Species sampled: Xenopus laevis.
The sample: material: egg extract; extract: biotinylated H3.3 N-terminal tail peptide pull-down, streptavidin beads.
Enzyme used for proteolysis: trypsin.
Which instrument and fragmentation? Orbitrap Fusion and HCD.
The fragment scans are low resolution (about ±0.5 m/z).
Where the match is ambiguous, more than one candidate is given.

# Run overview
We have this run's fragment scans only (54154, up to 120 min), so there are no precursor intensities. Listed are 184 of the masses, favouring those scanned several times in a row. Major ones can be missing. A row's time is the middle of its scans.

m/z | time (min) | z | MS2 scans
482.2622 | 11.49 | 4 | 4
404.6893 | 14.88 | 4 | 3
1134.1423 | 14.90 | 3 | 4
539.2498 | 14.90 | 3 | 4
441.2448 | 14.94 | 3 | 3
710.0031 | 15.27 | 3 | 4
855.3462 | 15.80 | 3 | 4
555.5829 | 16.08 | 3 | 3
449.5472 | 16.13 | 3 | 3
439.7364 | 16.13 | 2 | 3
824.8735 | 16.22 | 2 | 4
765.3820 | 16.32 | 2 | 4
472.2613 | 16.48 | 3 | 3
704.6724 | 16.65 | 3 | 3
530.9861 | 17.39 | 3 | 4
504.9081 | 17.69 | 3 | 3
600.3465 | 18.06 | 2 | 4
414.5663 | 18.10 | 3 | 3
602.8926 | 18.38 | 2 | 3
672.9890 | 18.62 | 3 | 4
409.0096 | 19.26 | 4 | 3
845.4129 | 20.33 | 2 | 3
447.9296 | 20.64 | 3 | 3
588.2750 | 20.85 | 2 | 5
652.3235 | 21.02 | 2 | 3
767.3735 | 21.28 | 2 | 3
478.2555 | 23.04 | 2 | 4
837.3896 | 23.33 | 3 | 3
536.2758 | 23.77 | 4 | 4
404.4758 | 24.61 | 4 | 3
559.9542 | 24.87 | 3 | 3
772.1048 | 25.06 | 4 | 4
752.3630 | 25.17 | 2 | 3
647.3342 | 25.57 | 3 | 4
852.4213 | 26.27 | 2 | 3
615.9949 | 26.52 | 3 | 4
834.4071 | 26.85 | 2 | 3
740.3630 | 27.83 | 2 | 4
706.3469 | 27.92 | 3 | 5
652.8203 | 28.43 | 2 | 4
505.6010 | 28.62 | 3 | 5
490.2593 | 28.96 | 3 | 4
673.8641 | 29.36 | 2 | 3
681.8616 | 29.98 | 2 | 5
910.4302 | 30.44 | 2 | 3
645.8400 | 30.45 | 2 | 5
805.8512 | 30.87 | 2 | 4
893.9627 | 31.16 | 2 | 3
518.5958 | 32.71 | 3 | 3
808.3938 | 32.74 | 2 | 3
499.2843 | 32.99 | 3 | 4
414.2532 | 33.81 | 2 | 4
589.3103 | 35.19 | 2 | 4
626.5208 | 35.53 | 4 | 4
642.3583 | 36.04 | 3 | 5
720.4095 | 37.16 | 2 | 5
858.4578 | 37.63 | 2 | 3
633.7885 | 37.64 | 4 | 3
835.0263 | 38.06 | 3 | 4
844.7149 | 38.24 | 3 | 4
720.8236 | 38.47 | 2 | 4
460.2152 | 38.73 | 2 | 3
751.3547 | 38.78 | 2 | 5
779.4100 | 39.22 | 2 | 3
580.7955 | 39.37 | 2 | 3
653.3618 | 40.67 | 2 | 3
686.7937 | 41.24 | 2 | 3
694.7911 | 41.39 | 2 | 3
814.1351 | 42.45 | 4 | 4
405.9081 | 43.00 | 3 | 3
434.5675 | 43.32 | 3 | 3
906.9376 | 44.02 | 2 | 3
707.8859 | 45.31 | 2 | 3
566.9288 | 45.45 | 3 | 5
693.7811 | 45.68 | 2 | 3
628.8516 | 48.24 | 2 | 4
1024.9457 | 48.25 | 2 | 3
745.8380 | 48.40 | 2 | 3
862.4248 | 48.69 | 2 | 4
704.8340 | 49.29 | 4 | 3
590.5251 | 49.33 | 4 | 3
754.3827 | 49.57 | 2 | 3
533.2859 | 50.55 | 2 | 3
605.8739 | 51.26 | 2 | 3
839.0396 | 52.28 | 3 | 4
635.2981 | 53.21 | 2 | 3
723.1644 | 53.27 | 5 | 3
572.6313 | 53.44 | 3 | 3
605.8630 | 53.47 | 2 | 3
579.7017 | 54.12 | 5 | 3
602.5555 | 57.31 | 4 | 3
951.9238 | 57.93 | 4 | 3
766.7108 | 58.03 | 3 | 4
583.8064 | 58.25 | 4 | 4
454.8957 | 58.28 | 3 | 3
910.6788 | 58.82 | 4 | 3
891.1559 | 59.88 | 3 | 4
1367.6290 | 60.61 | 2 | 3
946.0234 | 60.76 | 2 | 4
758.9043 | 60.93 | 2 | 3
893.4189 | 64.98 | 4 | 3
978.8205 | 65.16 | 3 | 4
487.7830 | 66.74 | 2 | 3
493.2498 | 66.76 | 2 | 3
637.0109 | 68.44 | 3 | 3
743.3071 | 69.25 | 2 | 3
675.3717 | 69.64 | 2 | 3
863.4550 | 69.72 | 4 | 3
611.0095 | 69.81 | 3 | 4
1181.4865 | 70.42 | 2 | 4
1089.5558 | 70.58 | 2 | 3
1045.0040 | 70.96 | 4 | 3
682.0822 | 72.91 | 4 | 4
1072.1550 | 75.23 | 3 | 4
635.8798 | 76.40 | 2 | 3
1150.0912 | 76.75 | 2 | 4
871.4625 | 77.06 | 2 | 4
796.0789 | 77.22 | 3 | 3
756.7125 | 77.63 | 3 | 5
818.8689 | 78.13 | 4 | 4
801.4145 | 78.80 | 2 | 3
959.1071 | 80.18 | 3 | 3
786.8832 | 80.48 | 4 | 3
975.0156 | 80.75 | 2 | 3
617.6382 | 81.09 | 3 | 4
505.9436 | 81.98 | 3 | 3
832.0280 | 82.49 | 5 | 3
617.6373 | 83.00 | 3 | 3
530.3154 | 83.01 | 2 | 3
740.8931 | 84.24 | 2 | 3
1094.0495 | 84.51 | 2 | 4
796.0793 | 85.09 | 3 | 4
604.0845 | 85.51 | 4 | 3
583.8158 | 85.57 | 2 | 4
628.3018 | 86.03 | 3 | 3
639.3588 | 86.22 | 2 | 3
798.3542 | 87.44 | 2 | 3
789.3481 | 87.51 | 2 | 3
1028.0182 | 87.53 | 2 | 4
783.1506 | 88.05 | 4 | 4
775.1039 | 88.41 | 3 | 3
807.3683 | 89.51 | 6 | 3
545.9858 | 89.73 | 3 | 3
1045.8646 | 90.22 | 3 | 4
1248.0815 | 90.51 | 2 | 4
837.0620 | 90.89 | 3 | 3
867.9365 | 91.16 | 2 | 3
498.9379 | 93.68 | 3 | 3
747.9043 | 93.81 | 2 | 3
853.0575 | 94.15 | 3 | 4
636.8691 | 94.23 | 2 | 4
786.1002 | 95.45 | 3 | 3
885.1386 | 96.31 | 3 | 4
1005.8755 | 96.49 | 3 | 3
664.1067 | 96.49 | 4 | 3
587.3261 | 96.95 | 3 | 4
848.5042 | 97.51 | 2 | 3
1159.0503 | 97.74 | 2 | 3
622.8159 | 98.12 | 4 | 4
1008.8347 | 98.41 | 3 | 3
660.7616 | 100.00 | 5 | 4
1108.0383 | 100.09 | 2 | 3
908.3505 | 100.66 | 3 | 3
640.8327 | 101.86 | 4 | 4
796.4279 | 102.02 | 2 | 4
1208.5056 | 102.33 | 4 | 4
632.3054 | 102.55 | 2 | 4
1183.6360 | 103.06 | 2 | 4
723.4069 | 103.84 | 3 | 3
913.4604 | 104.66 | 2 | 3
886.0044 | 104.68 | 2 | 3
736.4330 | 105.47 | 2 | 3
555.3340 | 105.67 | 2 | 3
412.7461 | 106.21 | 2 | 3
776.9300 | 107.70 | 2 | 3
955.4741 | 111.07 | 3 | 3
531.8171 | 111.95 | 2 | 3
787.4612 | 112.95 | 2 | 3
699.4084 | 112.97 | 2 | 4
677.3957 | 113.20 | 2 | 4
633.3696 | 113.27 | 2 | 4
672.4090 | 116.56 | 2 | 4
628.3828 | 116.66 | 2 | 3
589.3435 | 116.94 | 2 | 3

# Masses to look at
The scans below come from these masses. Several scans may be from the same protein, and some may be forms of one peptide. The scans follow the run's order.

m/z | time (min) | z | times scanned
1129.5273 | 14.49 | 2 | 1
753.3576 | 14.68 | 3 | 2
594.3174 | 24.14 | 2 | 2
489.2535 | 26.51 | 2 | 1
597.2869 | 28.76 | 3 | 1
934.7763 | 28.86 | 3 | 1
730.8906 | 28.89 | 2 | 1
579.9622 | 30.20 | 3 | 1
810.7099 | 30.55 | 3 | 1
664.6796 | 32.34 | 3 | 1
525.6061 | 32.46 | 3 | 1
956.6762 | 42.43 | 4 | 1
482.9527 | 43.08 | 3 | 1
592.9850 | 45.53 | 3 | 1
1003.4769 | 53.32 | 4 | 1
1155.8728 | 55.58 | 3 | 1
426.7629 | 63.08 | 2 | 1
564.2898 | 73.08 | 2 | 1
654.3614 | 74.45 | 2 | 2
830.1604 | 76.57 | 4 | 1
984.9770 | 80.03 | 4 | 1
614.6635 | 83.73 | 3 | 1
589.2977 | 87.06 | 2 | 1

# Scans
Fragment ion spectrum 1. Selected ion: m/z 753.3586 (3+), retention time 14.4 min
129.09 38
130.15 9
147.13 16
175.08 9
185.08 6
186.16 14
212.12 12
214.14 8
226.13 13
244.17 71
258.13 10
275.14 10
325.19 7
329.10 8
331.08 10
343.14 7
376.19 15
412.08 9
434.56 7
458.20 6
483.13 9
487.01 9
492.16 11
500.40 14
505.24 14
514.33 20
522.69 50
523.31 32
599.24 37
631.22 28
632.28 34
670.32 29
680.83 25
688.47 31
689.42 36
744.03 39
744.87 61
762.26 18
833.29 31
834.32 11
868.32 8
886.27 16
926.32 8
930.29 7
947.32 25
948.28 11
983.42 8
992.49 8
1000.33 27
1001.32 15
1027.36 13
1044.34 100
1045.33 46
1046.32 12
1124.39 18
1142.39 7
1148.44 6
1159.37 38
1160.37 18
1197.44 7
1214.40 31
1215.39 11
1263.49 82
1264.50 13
Peaks accounted for: 147.13 y1 | 258.13 y2-NH3 | 275.14 y2 | 376.19 y3 | 483.13 b5-NH3 | 492.16 b10-NH3++ or b10-H2O++ | 505.24 y4 | 522.69 y9++ | 599.24 b6 | 670.32 b7 | 762.26 y6 | 833.29 y7 | 834.32 y7 isotope | 886.27 b9 | 930.29 y8-NH3 | 947.32 y8 | 948.28 y8 isotope | 983.42 b19-H2O++ or b10-NH3 | 992.49 b19++ or y18-H2O++ | 1000.33 b10 | 1027.36 y9-NH3 | 1044.34 y9 | 1045.33 y9 isotope | 1142.39 y10-NH3 | 1159.37 y10 | 1160.37 y10 isotope | 1197.44 b12-NH3 | 1214.40 b12 | 1215.39 b12 isotope
Candidates:
#1 AGKENVASENVDPNAEQETQK	99%
Source protein: Protein B4 (b4, P15308)

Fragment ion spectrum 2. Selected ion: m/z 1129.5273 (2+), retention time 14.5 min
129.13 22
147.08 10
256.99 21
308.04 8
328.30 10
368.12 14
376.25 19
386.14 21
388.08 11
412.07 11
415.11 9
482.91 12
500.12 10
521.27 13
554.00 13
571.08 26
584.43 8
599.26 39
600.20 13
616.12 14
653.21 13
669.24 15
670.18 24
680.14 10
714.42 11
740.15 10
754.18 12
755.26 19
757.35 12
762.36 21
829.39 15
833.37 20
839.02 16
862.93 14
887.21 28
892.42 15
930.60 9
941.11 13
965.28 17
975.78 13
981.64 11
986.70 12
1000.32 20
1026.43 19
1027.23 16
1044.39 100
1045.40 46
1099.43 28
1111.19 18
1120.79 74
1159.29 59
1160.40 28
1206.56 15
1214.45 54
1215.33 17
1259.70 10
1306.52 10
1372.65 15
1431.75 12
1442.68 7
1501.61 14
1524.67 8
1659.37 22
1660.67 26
Same neutral mass as scan 1, at another charge and at about the same time. Shared peaks include scan 1's b10, b12, y1, y3, y6, y7, y9 and y10.
Peaks accounted for: 129.13 b2 or y1-H2O | 147.08 y1 | 256.99 b3 | 368.12 b4-H2O | 376.25 y3 | 386.14 b4 | 500.12 b5 | 571.08 a6 or y10-H2O++ | 599.26 b6 | 600.20 b6 isotope | 616.12 y5-NH3 | 653.21 b7-NH3 | 670.18 b7 | 740.15 b8-NH3 | 757.35 b8 | 762.36 y6 | 833.37 y7 | 1000.32 b10 | 1026.43 y9-H2O | 1044.39 y9 | 1045.40 y9 isotope | 1099.43 b11 | 1120.79 precursor-H2O++ | 1159.29 y10 | 1160.40 y10 isotope | 1214.45 b12 | 1215.33 b12 isotope | 1372.65 y12 | 1501.61 y13
Candidates:
#1 AGKENVASENVDPNAEQETQK	99%
Source protein: Protein B4 (b4, P15308)

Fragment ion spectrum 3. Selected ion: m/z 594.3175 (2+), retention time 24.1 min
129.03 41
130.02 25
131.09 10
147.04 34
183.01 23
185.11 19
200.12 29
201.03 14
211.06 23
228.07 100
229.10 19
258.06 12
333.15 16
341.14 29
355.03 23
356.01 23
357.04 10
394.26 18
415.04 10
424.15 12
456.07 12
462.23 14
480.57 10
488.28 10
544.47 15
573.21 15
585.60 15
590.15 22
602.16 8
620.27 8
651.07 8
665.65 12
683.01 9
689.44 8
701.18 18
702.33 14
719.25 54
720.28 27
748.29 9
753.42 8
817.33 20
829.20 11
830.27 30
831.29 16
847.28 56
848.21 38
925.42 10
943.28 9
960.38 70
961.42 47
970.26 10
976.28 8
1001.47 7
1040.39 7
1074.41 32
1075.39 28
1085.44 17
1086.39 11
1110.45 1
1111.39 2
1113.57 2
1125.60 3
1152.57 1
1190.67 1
Peaks accounted for: 129.03 y1-H2O | 147.04 y1 | 200.12 a2 | 211.06 b2-NH3 | 228.07 b2 | 333.15 y3 | 341.14 b3 | 424.15 y7++ | 462.23 y4 | 480.57 y8++ | 573.21 y5-NH3 | 590.15 y5 | 719.25 y6 | 720.28 y6 isotope | 830.27 y7-NH3 | 831.29 y7-NH3 isotope | 847.28 y7 | 848.21 y7 isotope | 925.42 b8-NH3 | 960.38 y8 | 961.42 y8 isotope | 1074.41 y9
Candidates:
#1 INLQEQESVK	99%
Source protein: ATP synthase subunit d, mitochondrial (atp5pd.L, Q6IRP7)

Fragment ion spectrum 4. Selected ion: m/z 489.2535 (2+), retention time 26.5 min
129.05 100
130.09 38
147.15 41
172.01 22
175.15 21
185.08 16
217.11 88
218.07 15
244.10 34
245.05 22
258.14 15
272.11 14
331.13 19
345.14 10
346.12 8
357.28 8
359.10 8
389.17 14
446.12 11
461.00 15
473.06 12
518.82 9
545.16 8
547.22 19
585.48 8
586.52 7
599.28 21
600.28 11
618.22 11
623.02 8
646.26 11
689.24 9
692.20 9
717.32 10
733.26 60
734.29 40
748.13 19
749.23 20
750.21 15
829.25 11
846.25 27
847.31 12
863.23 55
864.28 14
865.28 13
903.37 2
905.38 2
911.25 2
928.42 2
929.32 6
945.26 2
Peaks accounted for: 129.05 y1-H2O | 147.15 y1 | 217.11 a2 | 244.10 y2 | 245.05 b2 | 331.13 y3 | 446.12 y4 | 547.22 y5 | 646.26 y6 | 733.26 y7 | 846.25 y8 | 847.31 y8 isotope
Candidates:
#1 MLSVTDSPK	99%
Source protein: Lysine-specific demethylase 3A-B (kdm3a-b, Q5HZN1) (or a close relative)

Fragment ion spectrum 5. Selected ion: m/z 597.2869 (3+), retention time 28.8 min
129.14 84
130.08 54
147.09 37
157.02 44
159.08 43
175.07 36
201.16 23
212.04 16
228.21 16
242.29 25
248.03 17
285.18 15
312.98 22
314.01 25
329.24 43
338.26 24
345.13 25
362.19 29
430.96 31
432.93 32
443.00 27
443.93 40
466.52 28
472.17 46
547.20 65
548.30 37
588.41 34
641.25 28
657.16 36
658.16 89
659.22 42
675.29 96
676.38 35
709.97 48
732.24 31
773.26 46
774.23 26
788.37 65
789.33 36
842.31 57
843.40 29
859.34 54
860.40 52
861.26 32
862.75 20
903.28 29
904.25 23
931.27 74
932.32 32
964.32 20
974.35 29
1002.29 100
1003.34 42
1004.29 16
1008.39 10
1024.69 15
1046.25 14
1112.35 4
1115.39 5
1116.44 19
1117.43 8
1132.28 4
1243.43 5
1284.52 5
Peaks accounted for: 129.14 y1-H2O | 147.09 y1 | 159.08 W immonium | 248.03 y2 | 338.26 y6++ | 345.13 y3-NH3 | 362.19 y3 | 466.52 b8++ | 472.17 b4 | 547.20 y5 | 641.25 b5-NH3 | 658.16 b5 | 659.22 b5 isotope | 675.29 y6 | 676.38 y6 isotope | 773.26 b6 | 774.23 b6 isotope | 788.37 y7 | 789.33 y7 isotope | 842.31 b7-H2O | 843.40 b7-H2O isotope | 859.34 y8 | 931.27 b8 | 932.32 b8 isotope | 1002.29 b9 | 1003.34 b9 isotope | 1115.39 b10 | 1243.43 b11
Candidates:
#1 GREEWDSAALQNANTK	99%
Source protein: UBR-type domain-containing protein (XELAEV_18037980mg, A0A974HB40)

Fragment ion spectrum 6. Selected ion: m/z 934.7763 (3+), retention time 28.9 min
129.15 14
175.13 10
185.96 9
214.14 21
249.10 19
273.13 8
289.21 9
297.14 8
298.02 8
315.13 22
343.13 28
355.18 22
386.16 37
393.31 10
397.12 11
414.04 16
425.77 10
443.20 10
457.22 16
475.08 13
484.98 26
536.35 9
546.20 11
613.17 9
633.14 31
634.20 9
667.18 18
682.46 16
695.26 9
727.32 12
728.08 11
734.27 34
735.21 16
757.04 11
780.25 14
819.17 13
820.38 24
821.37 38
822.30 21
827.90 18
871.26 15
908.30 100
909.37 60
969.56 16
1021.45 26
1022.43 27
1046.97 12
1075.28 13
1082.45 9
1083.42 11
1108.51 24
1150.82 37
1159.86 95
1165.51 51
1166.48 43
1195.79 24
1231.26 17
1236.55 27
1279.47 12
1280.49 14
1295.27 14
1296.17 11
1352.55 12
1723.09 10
Peaks accounted for: 175.13 y1 | 214.14 b2 | 289.21 y2 | 315.13 a3 | 343.13 b3 | 386.16 a4 | 397.12 b4-NH3 | 414.04 b4 | 457.22 y4-H2O or a5 | 475.08 y4 | 546.20 y5 | 633.14 y6 | 634.20 y6 isotope | 727.32 b14++ | 734.27 y7 | 735.21 y7 isotope | 819.17 b16++ | 821.37 y8 | 908.30 y9 | 909.37 y9 isotope | 1021.45 y10 | 1046.97 y21++ | 1108.51 y11 | 1159.86 y23++ | 1165.51 y12 | 1166.48 y12 isotope | 1236.55 y13 | 1295.27 y26++ | 1352.55 y27++
Candidates:
#1 VNEAAPEKPQDDSANAGSISSTSASVNR	99%
Source protein: UBR-type domain-containing protein (XELAEV_18037980mg, A0A974HB40)

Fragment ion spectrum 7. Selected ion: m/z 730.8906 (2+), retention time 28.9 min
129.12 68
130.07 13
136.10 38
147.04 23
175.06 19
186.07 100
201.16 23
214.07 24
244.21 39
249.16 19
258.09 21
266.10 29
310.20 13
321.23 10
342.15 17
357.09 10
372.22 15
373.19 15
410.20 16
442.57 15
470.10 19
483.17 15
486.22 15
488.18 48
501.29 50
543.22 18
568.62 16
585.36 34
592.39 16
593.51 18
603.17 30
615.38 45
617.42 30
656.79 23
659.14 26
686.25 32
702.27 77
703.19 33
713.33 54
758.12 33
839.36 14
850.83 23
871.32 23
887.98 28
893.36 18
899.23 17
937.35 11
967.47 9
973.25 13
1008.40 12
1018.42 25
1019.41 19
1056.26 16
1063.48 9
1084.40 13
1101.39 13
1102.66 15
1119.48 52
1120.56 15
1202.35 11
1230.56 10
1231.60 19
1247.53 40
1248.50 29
Peaks accounted for: 129.12 y1-H2O | 147.04 y1 | 186.07 a2 | 214.07 b2 | 258.09 y2-H2O | 342.15 b3 | 483.17 y4-H2O | 501.29 y4 | 686.25 b6-NH3 | 758.12 y6 | 871.32 y7 | 1018.42 y8 | 1019.41 y8 isotope | 1101.39 y9-H2O | 1119.48 y9 | 1120.56 y9 isotope | 1230.56 y10-NH3 | 1247.53 y10 | 1248.50 y10 isotope
Candidates:
#1 NVQTFLEQPKEK	99%
Source protein: UBR-type domain-containing protein (XELAEV_18037980mg, A0A974HB40)

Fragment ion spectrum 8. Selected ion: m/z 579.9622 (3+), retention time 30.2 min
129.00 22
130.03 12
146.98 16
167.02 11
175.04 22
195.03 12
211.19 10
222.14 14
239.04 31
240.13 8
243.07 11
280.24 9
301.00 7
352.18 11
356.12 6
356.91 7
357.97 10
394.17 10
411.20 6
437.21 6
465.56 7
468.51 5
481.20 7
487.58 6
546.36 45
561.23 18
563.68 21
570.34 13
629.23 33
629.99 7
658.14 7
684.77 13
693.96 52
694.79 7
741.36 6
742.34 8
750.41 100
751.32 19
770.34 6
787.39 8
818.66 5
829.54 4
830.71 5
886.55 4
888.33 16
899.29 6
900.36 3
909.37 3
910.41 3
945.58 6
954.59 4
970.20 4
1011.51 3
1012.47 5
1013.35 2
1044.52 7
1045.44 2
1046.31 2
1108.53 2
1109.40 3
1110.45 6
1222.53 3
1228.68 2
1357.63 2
Peaks accounted for: 175.04 y1 | 211.19 a2 | 239.04 b2 | 352.18 b3 | 394.17 y6++ | 481.20 b4 | 546.36 y13+++ | 563.68 y9++ | 629.23 y10++ | 658.14 y5 | 684.77 y11-H2O++ | 693.96 y11++ | 741.36 y12-H2O++ | 750.41 y12++ | 770.34 y6-NH3 | 787.39 y6 | 1011.51 y8-H2O | 1012.47 y8-NH3 | 1013.35 y8-NH3 isotope | 1108.53 y9-H2O
Candidates:
#1 THLEMPLEENVNRR	99%
Source protein: Coiled-coil domain-containing protein 124-A (ccdc124-a, Q68EY7)

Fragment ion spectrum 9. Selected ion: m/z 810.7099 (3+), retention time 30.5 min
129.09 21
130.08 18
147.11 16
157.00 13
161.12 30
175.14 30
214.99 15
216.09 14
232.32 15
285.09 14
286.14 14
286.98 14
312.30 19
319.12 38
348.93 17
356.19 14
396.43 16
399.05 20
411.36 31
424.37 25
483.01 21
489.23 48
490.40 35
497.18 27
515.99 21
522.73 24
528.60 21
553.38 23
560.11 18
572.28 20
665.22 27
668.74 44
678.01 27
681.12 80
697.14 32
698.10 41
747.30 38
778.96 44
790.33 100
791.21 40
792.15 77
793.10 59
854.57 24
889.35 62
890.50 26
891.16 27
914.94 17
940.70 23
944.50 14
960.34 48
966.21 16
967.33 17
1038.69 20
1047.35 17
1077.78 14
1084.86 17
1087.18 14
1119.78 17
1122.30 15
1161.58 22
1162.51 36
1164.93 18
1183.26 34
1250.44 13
Peaks accounted for: 157.00 y1-H2O | 161.12 a2 | 175.14 y1 | 319.12 y3 | 489.23 y5 | 572.28 y13-H2O++ | 790.33 y8 | 791.21 y8 isotope | 854.57 y19++ | 889.35 y9 | 890.50 y9 isotope | 960.34 y10 | 1047.35 y11 or b24-H2O++ | 1161.58 y13 | 1164.93 y26++
Candidates:
#1 TSPADHGGSVGSESGGSAVDSVAVSGR	99%
Source protein: a variant or close relative of UBR-type domain-containing protein (XELAEV_18037980mg, A0A974HB40)

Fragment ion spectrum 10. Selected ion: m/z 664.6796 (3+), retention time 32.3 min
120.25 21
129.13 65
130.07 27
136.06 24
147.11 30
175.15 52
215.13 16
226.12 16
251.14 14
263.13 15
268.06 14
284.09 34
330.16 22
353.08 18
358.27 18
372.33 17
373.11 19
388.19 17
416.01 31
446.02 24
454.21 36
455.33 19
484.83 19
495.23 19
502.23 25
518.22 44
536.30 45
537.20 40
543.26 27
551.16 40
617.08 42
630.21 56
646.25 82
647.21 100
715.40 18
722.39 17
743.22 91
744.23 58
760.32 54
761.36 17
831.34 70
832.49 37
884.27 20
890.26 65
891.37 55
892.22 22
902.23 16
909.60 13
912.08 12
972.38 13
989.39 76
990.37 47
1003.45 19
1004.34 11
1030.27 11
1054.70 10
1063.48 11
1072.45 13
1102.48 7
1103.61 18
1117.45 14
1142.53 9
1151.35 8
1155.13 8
Peaks accounted for: 129.13 a1 | 175.15 y1 | 268.06 b2-H2O | 372.33 b6++ | 495.23 y10++ | 502.23 b8++ | 617.08 b11++ | 630.21 b5 | 743.22 b6 | 760.32 y7 | 761.36 y7 isotope | 831.34 y8 | 832.49 y8 isotope | 890.26 b7 | 909.60 b17++ or y17-H2O++ | 972.38 y10-NH3 | 989.39 y10 | 990.37 y10 isotope | 1003.45 b8 | 1004.34 b8 isotope | 1072.45 b9-H2O | 1102.48 y11
Candidates:
#1 REETNLFLSAAASQGNKR	90%
Source protein: Lysine-specific demethylase 3A-B (kdm3a-b, Q5HZN1) (or a close relative)

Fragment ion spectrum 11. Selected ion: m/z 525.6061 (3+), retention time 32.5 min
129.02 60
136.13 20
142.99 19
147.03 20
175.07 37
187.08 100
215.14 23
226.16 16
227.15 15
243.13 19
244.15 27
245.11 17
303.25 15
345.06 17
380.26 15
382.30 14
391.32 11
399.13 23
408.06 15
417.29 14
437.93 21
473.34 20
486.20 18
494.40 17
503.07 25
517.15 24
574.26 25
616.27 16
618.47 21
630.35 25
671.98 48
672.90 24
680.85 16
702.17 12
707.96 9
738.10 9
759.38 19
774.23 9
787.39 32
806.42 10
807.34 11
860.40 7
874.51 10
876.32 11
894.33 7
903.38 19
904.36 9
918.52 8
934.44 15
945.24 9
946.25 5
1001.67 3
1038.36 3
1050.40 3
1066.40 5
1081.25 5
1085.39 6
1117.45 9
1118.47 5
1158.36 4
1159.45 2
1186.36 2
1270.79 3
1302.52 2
Peaks accounted for: 175.07 y1 | 187.08 a2 | 215.14 b2 | 303.25 y2 | 380.26 y6++ | 437.93 y7++ | 473.34 y8++ or b9++ | 517.15 y4 | 630.35 y5 | 671.98 y12-H2O++ | 680.85 y12++ | 759.38 y6 | 874.51 y7 | 945.24 b9 | 946.25 b9 isotope | 1117.45 y10 | 1118.47 y10 isotope | 1159.45 b11
Candidates:
#1 TIQDGDADELTIKR	99%
Source protein: Lysine-specific demethylase 3A-B (kdm3a-b, Q5HZN1) (or a close relative)

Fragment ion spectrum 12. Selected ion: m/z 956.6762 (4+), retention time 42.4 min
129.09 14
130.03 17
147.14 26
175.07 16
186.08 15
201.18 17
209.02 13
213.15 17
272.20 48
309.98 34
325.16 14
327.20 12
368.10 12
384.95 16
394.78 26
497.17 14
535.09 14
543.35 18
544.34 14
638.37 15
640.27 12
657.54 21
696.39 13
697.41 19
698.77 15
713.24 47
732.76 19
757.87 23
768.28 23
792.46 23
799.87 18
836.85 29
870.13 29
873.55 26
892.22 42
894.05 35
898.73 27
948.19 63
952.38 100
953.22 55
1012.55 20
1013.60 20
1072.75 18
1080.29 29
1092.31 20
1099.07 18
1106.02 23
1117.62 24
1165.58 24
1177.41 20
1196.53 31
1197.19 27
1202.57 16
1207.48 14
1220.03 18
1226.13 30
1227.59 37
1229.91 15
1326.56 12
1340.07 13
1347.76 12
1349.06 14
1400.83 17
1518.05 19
Peaks accounted for: -
Candidates: no reliable match

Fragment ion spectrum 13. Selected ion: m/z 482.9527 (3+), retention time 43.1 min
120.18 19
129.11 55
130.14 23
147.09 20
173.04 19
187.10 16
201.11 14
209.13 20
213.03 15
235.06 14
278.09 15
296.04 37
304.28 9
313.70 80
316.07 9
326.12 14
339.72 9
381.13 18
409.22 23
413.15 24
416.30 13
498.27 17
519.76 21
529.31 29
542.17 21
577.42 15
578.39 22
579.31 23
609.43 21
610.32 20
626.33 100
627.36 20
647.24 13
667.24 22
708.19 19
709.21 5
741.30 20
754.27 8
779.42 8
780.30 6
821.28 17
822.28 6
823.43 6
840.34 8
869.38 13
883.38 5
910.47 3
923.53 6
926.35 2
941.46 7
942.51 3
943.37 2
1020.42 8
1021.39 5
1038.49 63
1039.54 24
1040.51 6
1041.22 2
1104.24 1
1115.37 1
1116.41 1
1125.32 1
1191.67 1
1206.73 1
Peaks accounted for: 129.11 y1-H2O | 147.09 y1 | 173.04 a2 | 201.11 b2 | 304.28 b6++ | 313.70 y5++ | 381.13 a4 | 409.22 b4 | 416.30 y3 | 519.76 y9++ | 529.31 y4 | 626.33 y5 | 627.36 y5 isotope | 667.24 y12++ | 741.30 y6 | 821.28 b8 | 822.28 b8 isotope | 823.43 y7-NH3 | 840.34 y7 | 923.53 y8-H2O | 941.46 y8 | 942.51 y8 isotope | 1020.42 y9-H2O | 1021.39 y9-H2O isotope | 1038.49 y9 | 1039.54 y9 isotope
Candidates:
#1 LSAHPTVDPLRLK	99%
Source protein: Protein B4 (b4, P15308)

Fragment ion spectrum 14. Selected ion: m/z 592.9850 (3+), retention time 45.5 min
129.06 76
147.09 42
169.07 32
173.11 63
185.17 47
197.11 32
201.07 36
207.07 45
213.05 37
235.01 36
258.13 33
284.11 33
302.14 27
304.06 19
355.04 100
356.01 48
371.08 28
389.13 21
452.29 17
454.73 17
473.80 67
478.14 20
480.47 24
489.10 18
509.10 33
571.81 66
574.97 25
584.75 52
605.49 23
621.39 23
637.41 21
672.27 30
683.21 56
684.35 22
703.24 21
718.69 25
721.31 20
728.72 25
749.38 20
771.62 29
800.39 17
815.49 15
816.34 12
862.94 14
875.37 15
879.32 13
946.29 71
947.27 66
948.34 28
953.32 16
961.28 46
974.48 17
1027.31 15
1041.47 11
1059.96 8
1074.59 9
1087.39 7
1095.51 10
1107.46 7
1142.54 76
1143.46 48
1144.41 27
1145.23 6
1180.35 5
Peaks accounted for: 129.06 y1-H2O | 147.09 y1 | 207.07 a2 | 235.01 b2 | 304.06 b3-H2O or y5++ | 473.80 y8++ | 571.81 y10++ | 621.39 y11++ | 672.27 y12++ | 703.24 y6-H2O | 721.31 y6 | 728.72 y13++ | 815.49 y15++ | 946.29 y8 | 1142.54 y10 | 1143.46 y10 isotope
Candidates:
#1 FSSITVPVPKDTQTEK	99%
Source protein: ATP synthase subunit d, mitochondrial (atp5pd.L, Q6IRP7)

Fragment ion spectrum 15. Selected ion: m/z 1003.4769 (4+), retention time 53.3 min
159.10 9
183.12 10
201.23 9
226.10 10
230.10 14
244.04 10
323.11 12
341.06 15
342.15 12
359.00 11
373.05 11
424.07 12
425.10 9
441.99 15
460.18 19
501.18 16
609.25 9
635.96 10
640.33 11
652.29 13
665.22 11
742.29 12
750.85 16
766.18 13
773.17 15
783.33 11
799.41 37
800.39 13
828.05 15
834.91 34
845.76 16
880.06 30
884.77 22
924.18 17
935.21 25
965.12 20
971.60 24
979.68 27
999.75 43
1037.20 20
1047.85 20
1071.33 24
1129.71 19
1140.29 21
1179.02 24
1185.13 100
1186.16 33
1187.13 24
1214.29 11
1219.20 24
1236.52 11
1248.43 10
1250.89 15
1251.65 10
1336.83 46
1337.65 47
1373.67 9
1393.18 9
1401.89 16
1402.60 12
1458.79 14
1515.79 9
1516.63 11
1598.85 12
Peaks accounted for: 341.06 b3-H2O | 359.00 b3 | 373.05 y3 or y6++ | 460.18 b4 | 501.18 y4 | 652.29 b6-H2O | 750.85 y13++ | 783.33 b7 | 799.41 y14++ | 834.91 y15++ | 884.77 y16++ | 935.21 y17++ | 999.75 y18++ | 1250.89 y22++ | 1336.83 y24++
Candidates:
#1 ETQTPILAQNNEGDEDEEETVAPKAVTVQEEDKPEK	90%
Source protein: Cytoplasmic dynein 1 intermediate chain 2 (dync1i2.L, A0A1L8EW87)

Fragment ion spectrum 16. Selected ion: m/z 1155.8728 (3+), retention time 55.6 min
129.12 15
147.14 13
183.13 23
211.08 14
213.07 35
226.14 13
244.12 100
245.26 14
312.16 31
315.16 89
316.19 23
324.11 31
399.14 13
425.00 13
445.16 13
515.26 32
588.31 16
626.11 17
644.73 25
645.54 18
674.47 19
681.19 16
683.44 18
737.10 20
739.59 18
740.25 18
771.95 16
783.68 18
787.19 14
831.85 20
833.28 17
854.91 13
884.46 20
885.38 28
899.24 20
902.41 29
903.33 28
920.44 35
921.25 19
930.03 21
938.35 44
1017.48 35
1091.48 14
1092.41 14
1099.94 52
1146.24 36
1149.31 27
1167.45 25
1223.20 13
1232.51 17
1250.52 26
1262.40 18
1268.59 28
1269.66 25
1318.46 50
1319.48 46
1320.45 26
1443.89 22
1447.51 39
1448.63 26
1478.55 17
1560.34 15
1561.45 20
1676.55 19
Peaks accounted for: 129.12 y1-H2O | 147.14 y1 | 213.07 b2-H2O | 226.14 y2-H2O | 244.12 y2 | 312.16 b3-H2O | 315.16 y3 | 399.14 b4-H2O | 515.26 y5 | 681.19 b6 | 683.44 b12++ | 740.25 b13++ | 831.85 b15++ | 884.46 y8-H2O | 885.38 y8-NH3 | 902.41 y8 or y16++ | 920.44 b8-H2O | 921.25 b8-H2O isotope | 938.35 b8 or y17++ | 1017.48 y9 | 1099.94 y20++ | 1146.24 y10 | 1167.45 b10 | 1250.52 b11-H2O | 1268.59 b11 | 1269.66 b11 isotope | 1318.46 y12 | 1319.48 y12 isotope | 1443.89 y26++ | 1447.51 y13 | 1448.63 y13 isotope | 1478.55 b13 | 1561.45 y14
Candidates:
#1 ETVSYTKETQTPILAQNNEGDEDEEETVAPK	99%
Source protein: Cytoplasmic dynein 1 intermediate chain 2 (dync1i2.L, A0A1L8EW87)

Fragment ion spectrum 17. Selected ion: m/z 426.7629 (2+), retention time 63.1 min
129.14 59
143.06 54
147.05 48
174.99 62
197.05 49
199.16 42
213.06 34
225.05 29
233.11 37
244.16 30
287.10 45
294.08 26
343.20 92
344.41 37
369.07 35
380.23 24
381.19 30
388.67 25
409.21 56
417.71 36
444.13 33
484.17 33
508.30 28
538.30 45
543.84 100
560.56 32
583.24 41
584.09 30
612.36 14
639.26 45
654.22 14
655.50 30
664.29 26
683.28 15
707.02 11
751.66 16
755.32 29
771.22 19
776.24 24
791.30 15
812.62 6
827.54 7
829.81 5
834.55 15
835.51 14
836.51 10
Peaks accounted for: 129.14 y1-H2O | 147.05 y1 | 199.16 b2 | 343.20 y3 | 409.21 b4 | 417.71 precursor-H2O++ | 444.13 y4
Candidates:
#1 TPPLTPVK	70%
Source protein: ERBB receptor feedback inhibitor 1 S homeolog (errfi1.S, Q6DF84), if the peptide is right

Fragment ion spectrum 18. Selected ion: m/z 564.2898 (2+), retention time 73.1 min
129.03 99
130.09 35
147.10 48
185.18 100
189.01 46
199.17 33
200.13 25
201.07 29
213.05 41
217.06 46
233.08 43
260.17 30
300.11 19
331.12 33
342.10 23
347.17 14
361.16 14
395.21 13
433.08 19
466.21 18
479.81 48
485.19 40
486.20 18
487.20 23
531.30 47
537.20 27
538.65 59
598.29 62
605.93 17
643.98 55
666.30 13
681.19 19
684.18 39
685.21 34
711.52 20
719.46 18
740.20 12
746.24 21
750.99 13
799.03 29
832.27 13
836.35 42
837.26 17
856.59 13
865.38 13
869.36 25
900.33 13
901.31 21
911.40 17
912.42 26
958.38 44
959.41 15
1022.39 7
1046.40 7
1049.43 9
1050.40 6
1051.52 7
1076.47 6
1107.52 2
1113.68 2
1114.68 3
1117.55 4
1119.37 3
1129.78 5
Peaks accounted for: 129.03 y1-H2O | 147.10 y1 | 189.01 a2 | 217.06 b2 | 260.17 y5-H2O++ | 331.12 b3 | 395.21 y3 | 466.21 y4 | 537.20 y5 | 666.30 y6-H2O | 684.18 y6 | 911.40 y8 | 1022.39 y9-H2O
Candidates:
#1 SENLFAAFTK	99%
Source protein: Lysine-specific demethylase 3A-B (kdm3a-b, Q5HZN1)

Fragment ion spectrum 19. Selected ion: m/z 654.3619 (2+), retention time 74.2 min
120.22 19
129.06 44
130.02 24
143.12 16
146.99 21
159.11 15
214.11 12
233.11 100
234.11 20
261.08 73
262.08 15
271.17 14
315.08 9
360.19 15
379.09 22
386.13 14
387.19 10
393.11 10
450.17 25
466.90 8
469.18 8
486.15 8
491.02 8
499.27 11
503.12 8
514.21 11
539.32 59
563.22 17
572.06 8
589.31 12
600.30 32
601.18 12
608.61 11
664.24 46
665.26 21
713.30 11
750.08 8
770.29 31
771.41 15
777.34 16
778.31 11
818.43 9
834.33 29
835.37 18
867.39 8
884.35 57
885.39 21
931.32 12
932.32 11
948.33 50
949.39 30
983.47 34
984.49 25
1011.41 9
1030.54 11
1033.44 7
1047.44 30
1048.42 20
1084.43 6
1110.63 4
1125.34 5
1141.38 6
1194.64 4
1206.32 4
Peaks accounted for: 233.11 a2 | 261.08 b2 | 360.19 b3 | 379.09 y3 | 450.17 y4 | 503.12 a5 | 514.21 b5-NH3 | 563.22 y5 | 664.24 y6 | 665.26 y6 isotope | 777.34 y7 | 834.33 y8 | 835.37 y8 isotope | 948.33 y9 | 949.39 y9 isotope | 1047.44 y10 | 1048.42 y10 isotope | 1194.64 y11
Candidates:
#1 LFVNGLTLAGM[Oxidation]R	99%
Source protein: Profilin (pfn1.L, Q3KQ82)

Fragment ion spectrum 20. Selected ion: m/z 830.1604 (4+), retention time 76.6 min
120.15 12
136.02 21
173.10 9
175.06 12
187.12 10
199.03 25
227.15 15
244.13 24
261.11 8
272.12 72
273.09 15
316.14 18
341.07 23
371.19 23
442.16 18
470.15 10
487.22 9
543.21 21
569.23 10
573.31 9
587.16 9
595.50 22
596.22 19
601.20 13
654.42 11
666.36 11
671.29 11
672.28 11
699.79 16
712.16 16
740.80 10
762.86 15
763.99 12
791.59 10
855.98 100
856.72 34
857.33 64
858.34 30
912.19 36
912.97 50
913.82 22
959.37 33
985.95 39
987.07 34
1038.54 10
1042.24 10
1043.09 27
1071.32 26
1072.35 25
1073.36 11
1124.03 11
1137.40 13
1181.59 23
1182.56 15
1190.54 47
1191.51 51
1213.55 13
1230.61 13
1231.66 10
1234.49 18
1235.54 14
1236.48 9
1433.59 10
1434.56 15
Peaks accounted for: 136.02 Y immonium | 175.06 y1 | 272.12 y2 | 371.19 y3 | 442.16 y4 | 543.21 y5 | 569.23 b5 or b10++ | 671.29 y6 | 762.86 b14++ | 791.59 b15++ | 855.98 b16++ | 857.33 y8 | 858.34 y8 isotope | 912.19 b17++ | 959.37 b26+++ or y27-H2O+++ | 985.95 b18++ | 1038.54 b9 or y29-H2O+++ | 1071.32 y10 | 1124.03 b20++ | 1137.40 b10 | 1181.59 b21++ | 1234.49 y11 | 1235.54 y11 isotope
Candidates:
#1 WTHSGREIAVGNSEGEIFIYDVGEQTAVPR	99%
Source protein: Cytoplasmic dynein 1 intermediate chain 2 (dync1i2.L, A0A1L8EW87)

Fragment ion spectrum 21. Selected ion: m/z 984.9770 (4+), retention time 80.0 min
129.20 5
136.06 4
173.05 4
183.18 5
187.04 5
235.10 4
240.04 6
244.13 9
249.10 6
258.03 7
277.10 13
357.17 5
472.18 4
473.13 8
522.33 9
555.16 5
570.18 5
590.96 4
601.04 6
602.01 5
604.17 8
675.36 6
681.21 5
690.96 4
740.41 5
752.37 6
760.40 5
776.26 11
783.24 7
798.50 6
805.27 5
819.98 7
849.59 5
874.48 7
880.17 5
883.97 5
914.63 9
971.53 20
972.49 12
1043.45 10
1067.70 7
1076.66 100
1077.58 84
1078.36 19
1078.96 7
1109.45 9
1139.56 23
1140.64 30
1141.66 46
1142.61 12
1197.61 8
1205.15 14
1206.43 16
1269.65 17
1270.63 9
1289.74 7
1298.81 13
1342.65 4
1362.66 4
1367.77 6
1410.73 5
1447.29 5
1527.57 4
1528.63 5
Peaks accounted for: 244.13 b4++ | 277.10 b2 | 473.13 y4 | 522.33 y10++ | 604.17 y5 | 675.36 y6 | 752.37 b6 | 776.26 y7 | 783.24 y15++ | 914.63 y17++ | 971.53 y18++ | 1043.45 y10 | 1076.66 y20++ | 1140.64 y21++ | 1205.15 y22++ | 1269.65 y23++ | 1447.29 b26++ | 1527.57 b14 | 1528.63 b14 isotope
Candidates:
#1 FELPHQSTGTN[Deamidated]QGEQEPINMMRPTPAPGLTAMAVQR as its M+1 isotope	50%
#2 FELPHQSTGTNQ[Deamidated]GEQEPINMMRPTPAPGLTAMAVQR as its M+1 isotope	25%
#3 FELPHQSTGTNQGEQ[Deamidated]EPINMMRPTPAPGLTAMAVQR as its M+1 isotope	10%
#4 FELPHQSTGTNQGEQEPIN[Deamidated]MMRPTPAPGLTAMAVQR as its M+1 isotope	5%
Source protein: Immunoglobulin-binding protein 1 (XELAEV_18038637mg, A0A974C653)

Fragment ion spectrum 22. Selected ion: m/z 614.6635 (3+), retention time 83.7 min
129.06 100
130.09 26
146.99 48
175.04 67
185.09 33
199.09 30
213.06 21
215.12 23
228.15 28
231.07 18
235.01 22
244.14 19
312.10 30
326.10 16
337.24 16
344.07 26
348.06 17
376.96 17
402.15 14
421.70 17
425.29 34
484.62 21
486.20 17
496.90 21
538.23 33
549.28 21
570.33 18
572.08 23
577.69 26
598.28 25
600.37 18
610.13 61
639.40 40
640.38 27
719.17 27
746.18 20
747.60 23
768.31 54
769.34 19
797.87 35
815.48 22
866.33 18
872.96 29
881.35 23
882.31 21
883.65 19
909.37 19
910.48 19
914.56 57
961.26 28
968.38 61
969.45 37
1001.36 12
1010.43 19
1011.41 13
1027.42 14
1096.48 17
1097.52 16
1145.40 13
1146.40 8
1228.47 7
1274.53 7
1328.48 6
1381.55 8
Peaks accounted for: 175.04 y1 | 213.06 y3++ | 215.12 a2 | 312.10 y2 | 425.29 y3 | 496.90 y8-H2O++ | 538.23 y4 | 572.08 b5 | 639.40 y5 | 719.17 b6 | 768.31 y6 | 769.34 y6 isotope | 881.35 y7 | 961.26 b8 | 1010.43 y8 | 1011.41 y8 isotope
Candidates:
#1 KNVDDFLEIETLLHR	99%
Source protein: LYR motif-containing protein 4 (lyrm4, Q6DCS1)

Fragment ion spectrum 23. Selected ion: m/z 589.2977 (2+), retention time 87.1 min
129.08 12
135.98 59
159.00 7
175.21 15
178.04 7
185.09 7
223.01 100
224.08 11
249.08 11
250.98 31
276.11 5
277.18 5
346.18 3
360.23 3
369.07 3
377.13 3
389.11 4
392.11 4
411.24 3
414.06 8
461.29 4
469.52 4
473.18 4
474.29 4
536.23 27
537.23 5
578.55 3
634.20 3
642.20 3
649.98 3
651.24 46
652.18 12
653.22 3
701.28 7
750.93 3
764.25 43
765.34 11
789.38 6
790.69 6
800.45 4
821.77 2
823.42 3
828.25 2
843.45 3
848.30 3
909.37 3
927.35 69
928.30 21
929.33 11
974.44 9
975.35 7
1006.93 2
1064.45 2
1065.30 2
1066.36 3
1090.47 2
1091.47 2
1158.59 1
Peaks accounted for: 135.98 Y immonium | 175.21 y1 | 223.01 a2 | 250.98 b2 | 276.11 y2 | 389.11 y3 | 414.06 b3 | 536.23 y4 | 537.23 y4 isotope | 634.20 y5-NH3 | 642.20 b5 | 651.24 y5 | 652.18 y5 isotope | 764.25 y6 | 765.34 y6 isotope | 789.38 b6 | 909.37 y7-H2O | 927.35 y7 | 928.30 y7 isotope | 1090.47 y8
Candidates:
#1 SYYLDFLTR	99%
Source protein: Immunoglobulin-binding protein 1 (XELAEV_18038637mg, A0A974C653)

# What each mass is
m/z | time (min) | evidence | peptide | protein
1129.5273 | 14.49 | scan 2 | AGKENVASENVDPNAEQETQK | b4
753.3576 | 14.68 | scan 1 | AGKENVASENVDPNAEQETQK | b4
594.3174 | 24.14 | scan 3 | INLQEQESVK | atp5pd.L
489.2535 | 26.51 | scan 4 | MLSVTDSPK | kdm3a-b (or a close relative)
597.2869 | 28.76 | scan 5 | GREEWDSAALQNANTK | UBR-type domain-containing protein (A0A974HB40)
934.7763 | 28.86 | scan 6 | VNEAAPEKPQDDSANAGSISSTSASVNR | UBR-type domain-containing protein (A0A974HB40)
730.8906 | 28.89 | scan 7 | NVQTFLEQPKEK | UBR-type domain-containing protein (A0A974HB40)
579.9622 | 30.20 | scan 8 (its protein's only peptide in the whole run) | THLEMPLEENVNRR | ccdc124-a (rests on one peptide)
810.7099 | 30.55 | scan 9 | TSPADHGGSVGSESGGSAVDSVAVSGR | a variant or close relative of UBR-type domain-containing protein (A0A974HB40)
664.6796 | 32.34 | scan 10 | REETNLFLSAAASQGNKR | kdm3a-b (or a close relative)
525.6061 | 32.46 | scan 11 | TIQDGDADELTIKR | kdm3a-b (or a close relative)
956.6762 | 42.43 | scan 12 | unlabelled | -
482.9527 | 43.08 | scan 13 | LSAHPTVDPLRLK | b4
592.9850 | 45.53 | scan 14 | FSSITVPVPKDTQTEK | atp5pd.L
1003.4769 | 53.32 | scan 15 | ETQTPILAQNNEGDEDEEETVAPKAVTVQEEDKPEK | dync1i2.L
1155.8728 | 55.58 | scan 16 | ETVSYTKETQTPILAQNNEGDEDEEETVAPK | dync1i2.L
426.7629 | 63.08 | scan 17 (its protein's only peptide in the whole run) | TPPLTPVK (uncertain) | errfi1.S, if the peptide is right (rests on one peptide)
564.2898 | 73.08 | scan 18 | SENLFAAFTK | kdm3a-b
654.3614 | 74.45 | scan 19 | LFVNGLTLAGM[Oxidation]R | pfn1.L
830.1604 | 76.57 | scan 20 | WTHSGREIAVGNSEGEIFIYDVGEQTAVPR | dync1i2.L
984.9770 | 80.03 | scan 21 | FELPHQSTGTN[Deamidated]QGEQEPINMMRPTPAPGLTAMAVQR as its M+1 isotope (uncertain) | Immunoglobulin-binding protein 1 (A0A974C653)
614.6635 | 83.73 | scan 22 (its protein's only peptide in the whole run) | KNVDDFLEIETLLHR | lyrm4 (rests on one peptide)
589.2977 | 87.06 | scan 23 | SYYLDFLTR | Immunoglobulin-binding protein 1 (A0A974C653)

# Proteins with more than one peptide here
- Scans 1, 2 and 13: 2 peptides of Protein B4 (b4, P15308). These scans cover residues 71-83 and 125-145 of its 273 residues.
- Scans 3 and 14: 2 peptides of ATP synthase subunit d, mitochondrial (atp5pd.L, Q6IRP7). These scans cover residues 74-99 of its 161 residues.
- Scans 4, 10, 11 and 18: 4 peptides of Lysine-specific demethylase 3A-B (kdm3a-b, Q5HZN1). These scans cover residues 395-412, 446-455, 476-484 and 1162-1175 of its 1334 residues. 3 of the peptides could also come from a close relative.
- Scans 5, 6, 7 and 9: 4 peptides of UBR-type domain-containing protein (XELAEV_18037980mg, A0A974HB40) or of its close relatives.
- Scans 15, 16 and 20: 3 peptides of Cytoplasmic dynein 1 intermediate chain 2 (dync1i2.L, A0A1L8EW87). These scans cover residues 171-213 and 595-624 of its 655 residues.
- Scans 21 and 23: 2 peptides of Immunoglobulin-binding protein 1 (XELAEV_18038637mg, A0A974C653). These scans cover residues 122-130 and 139-174 of its 355 residues.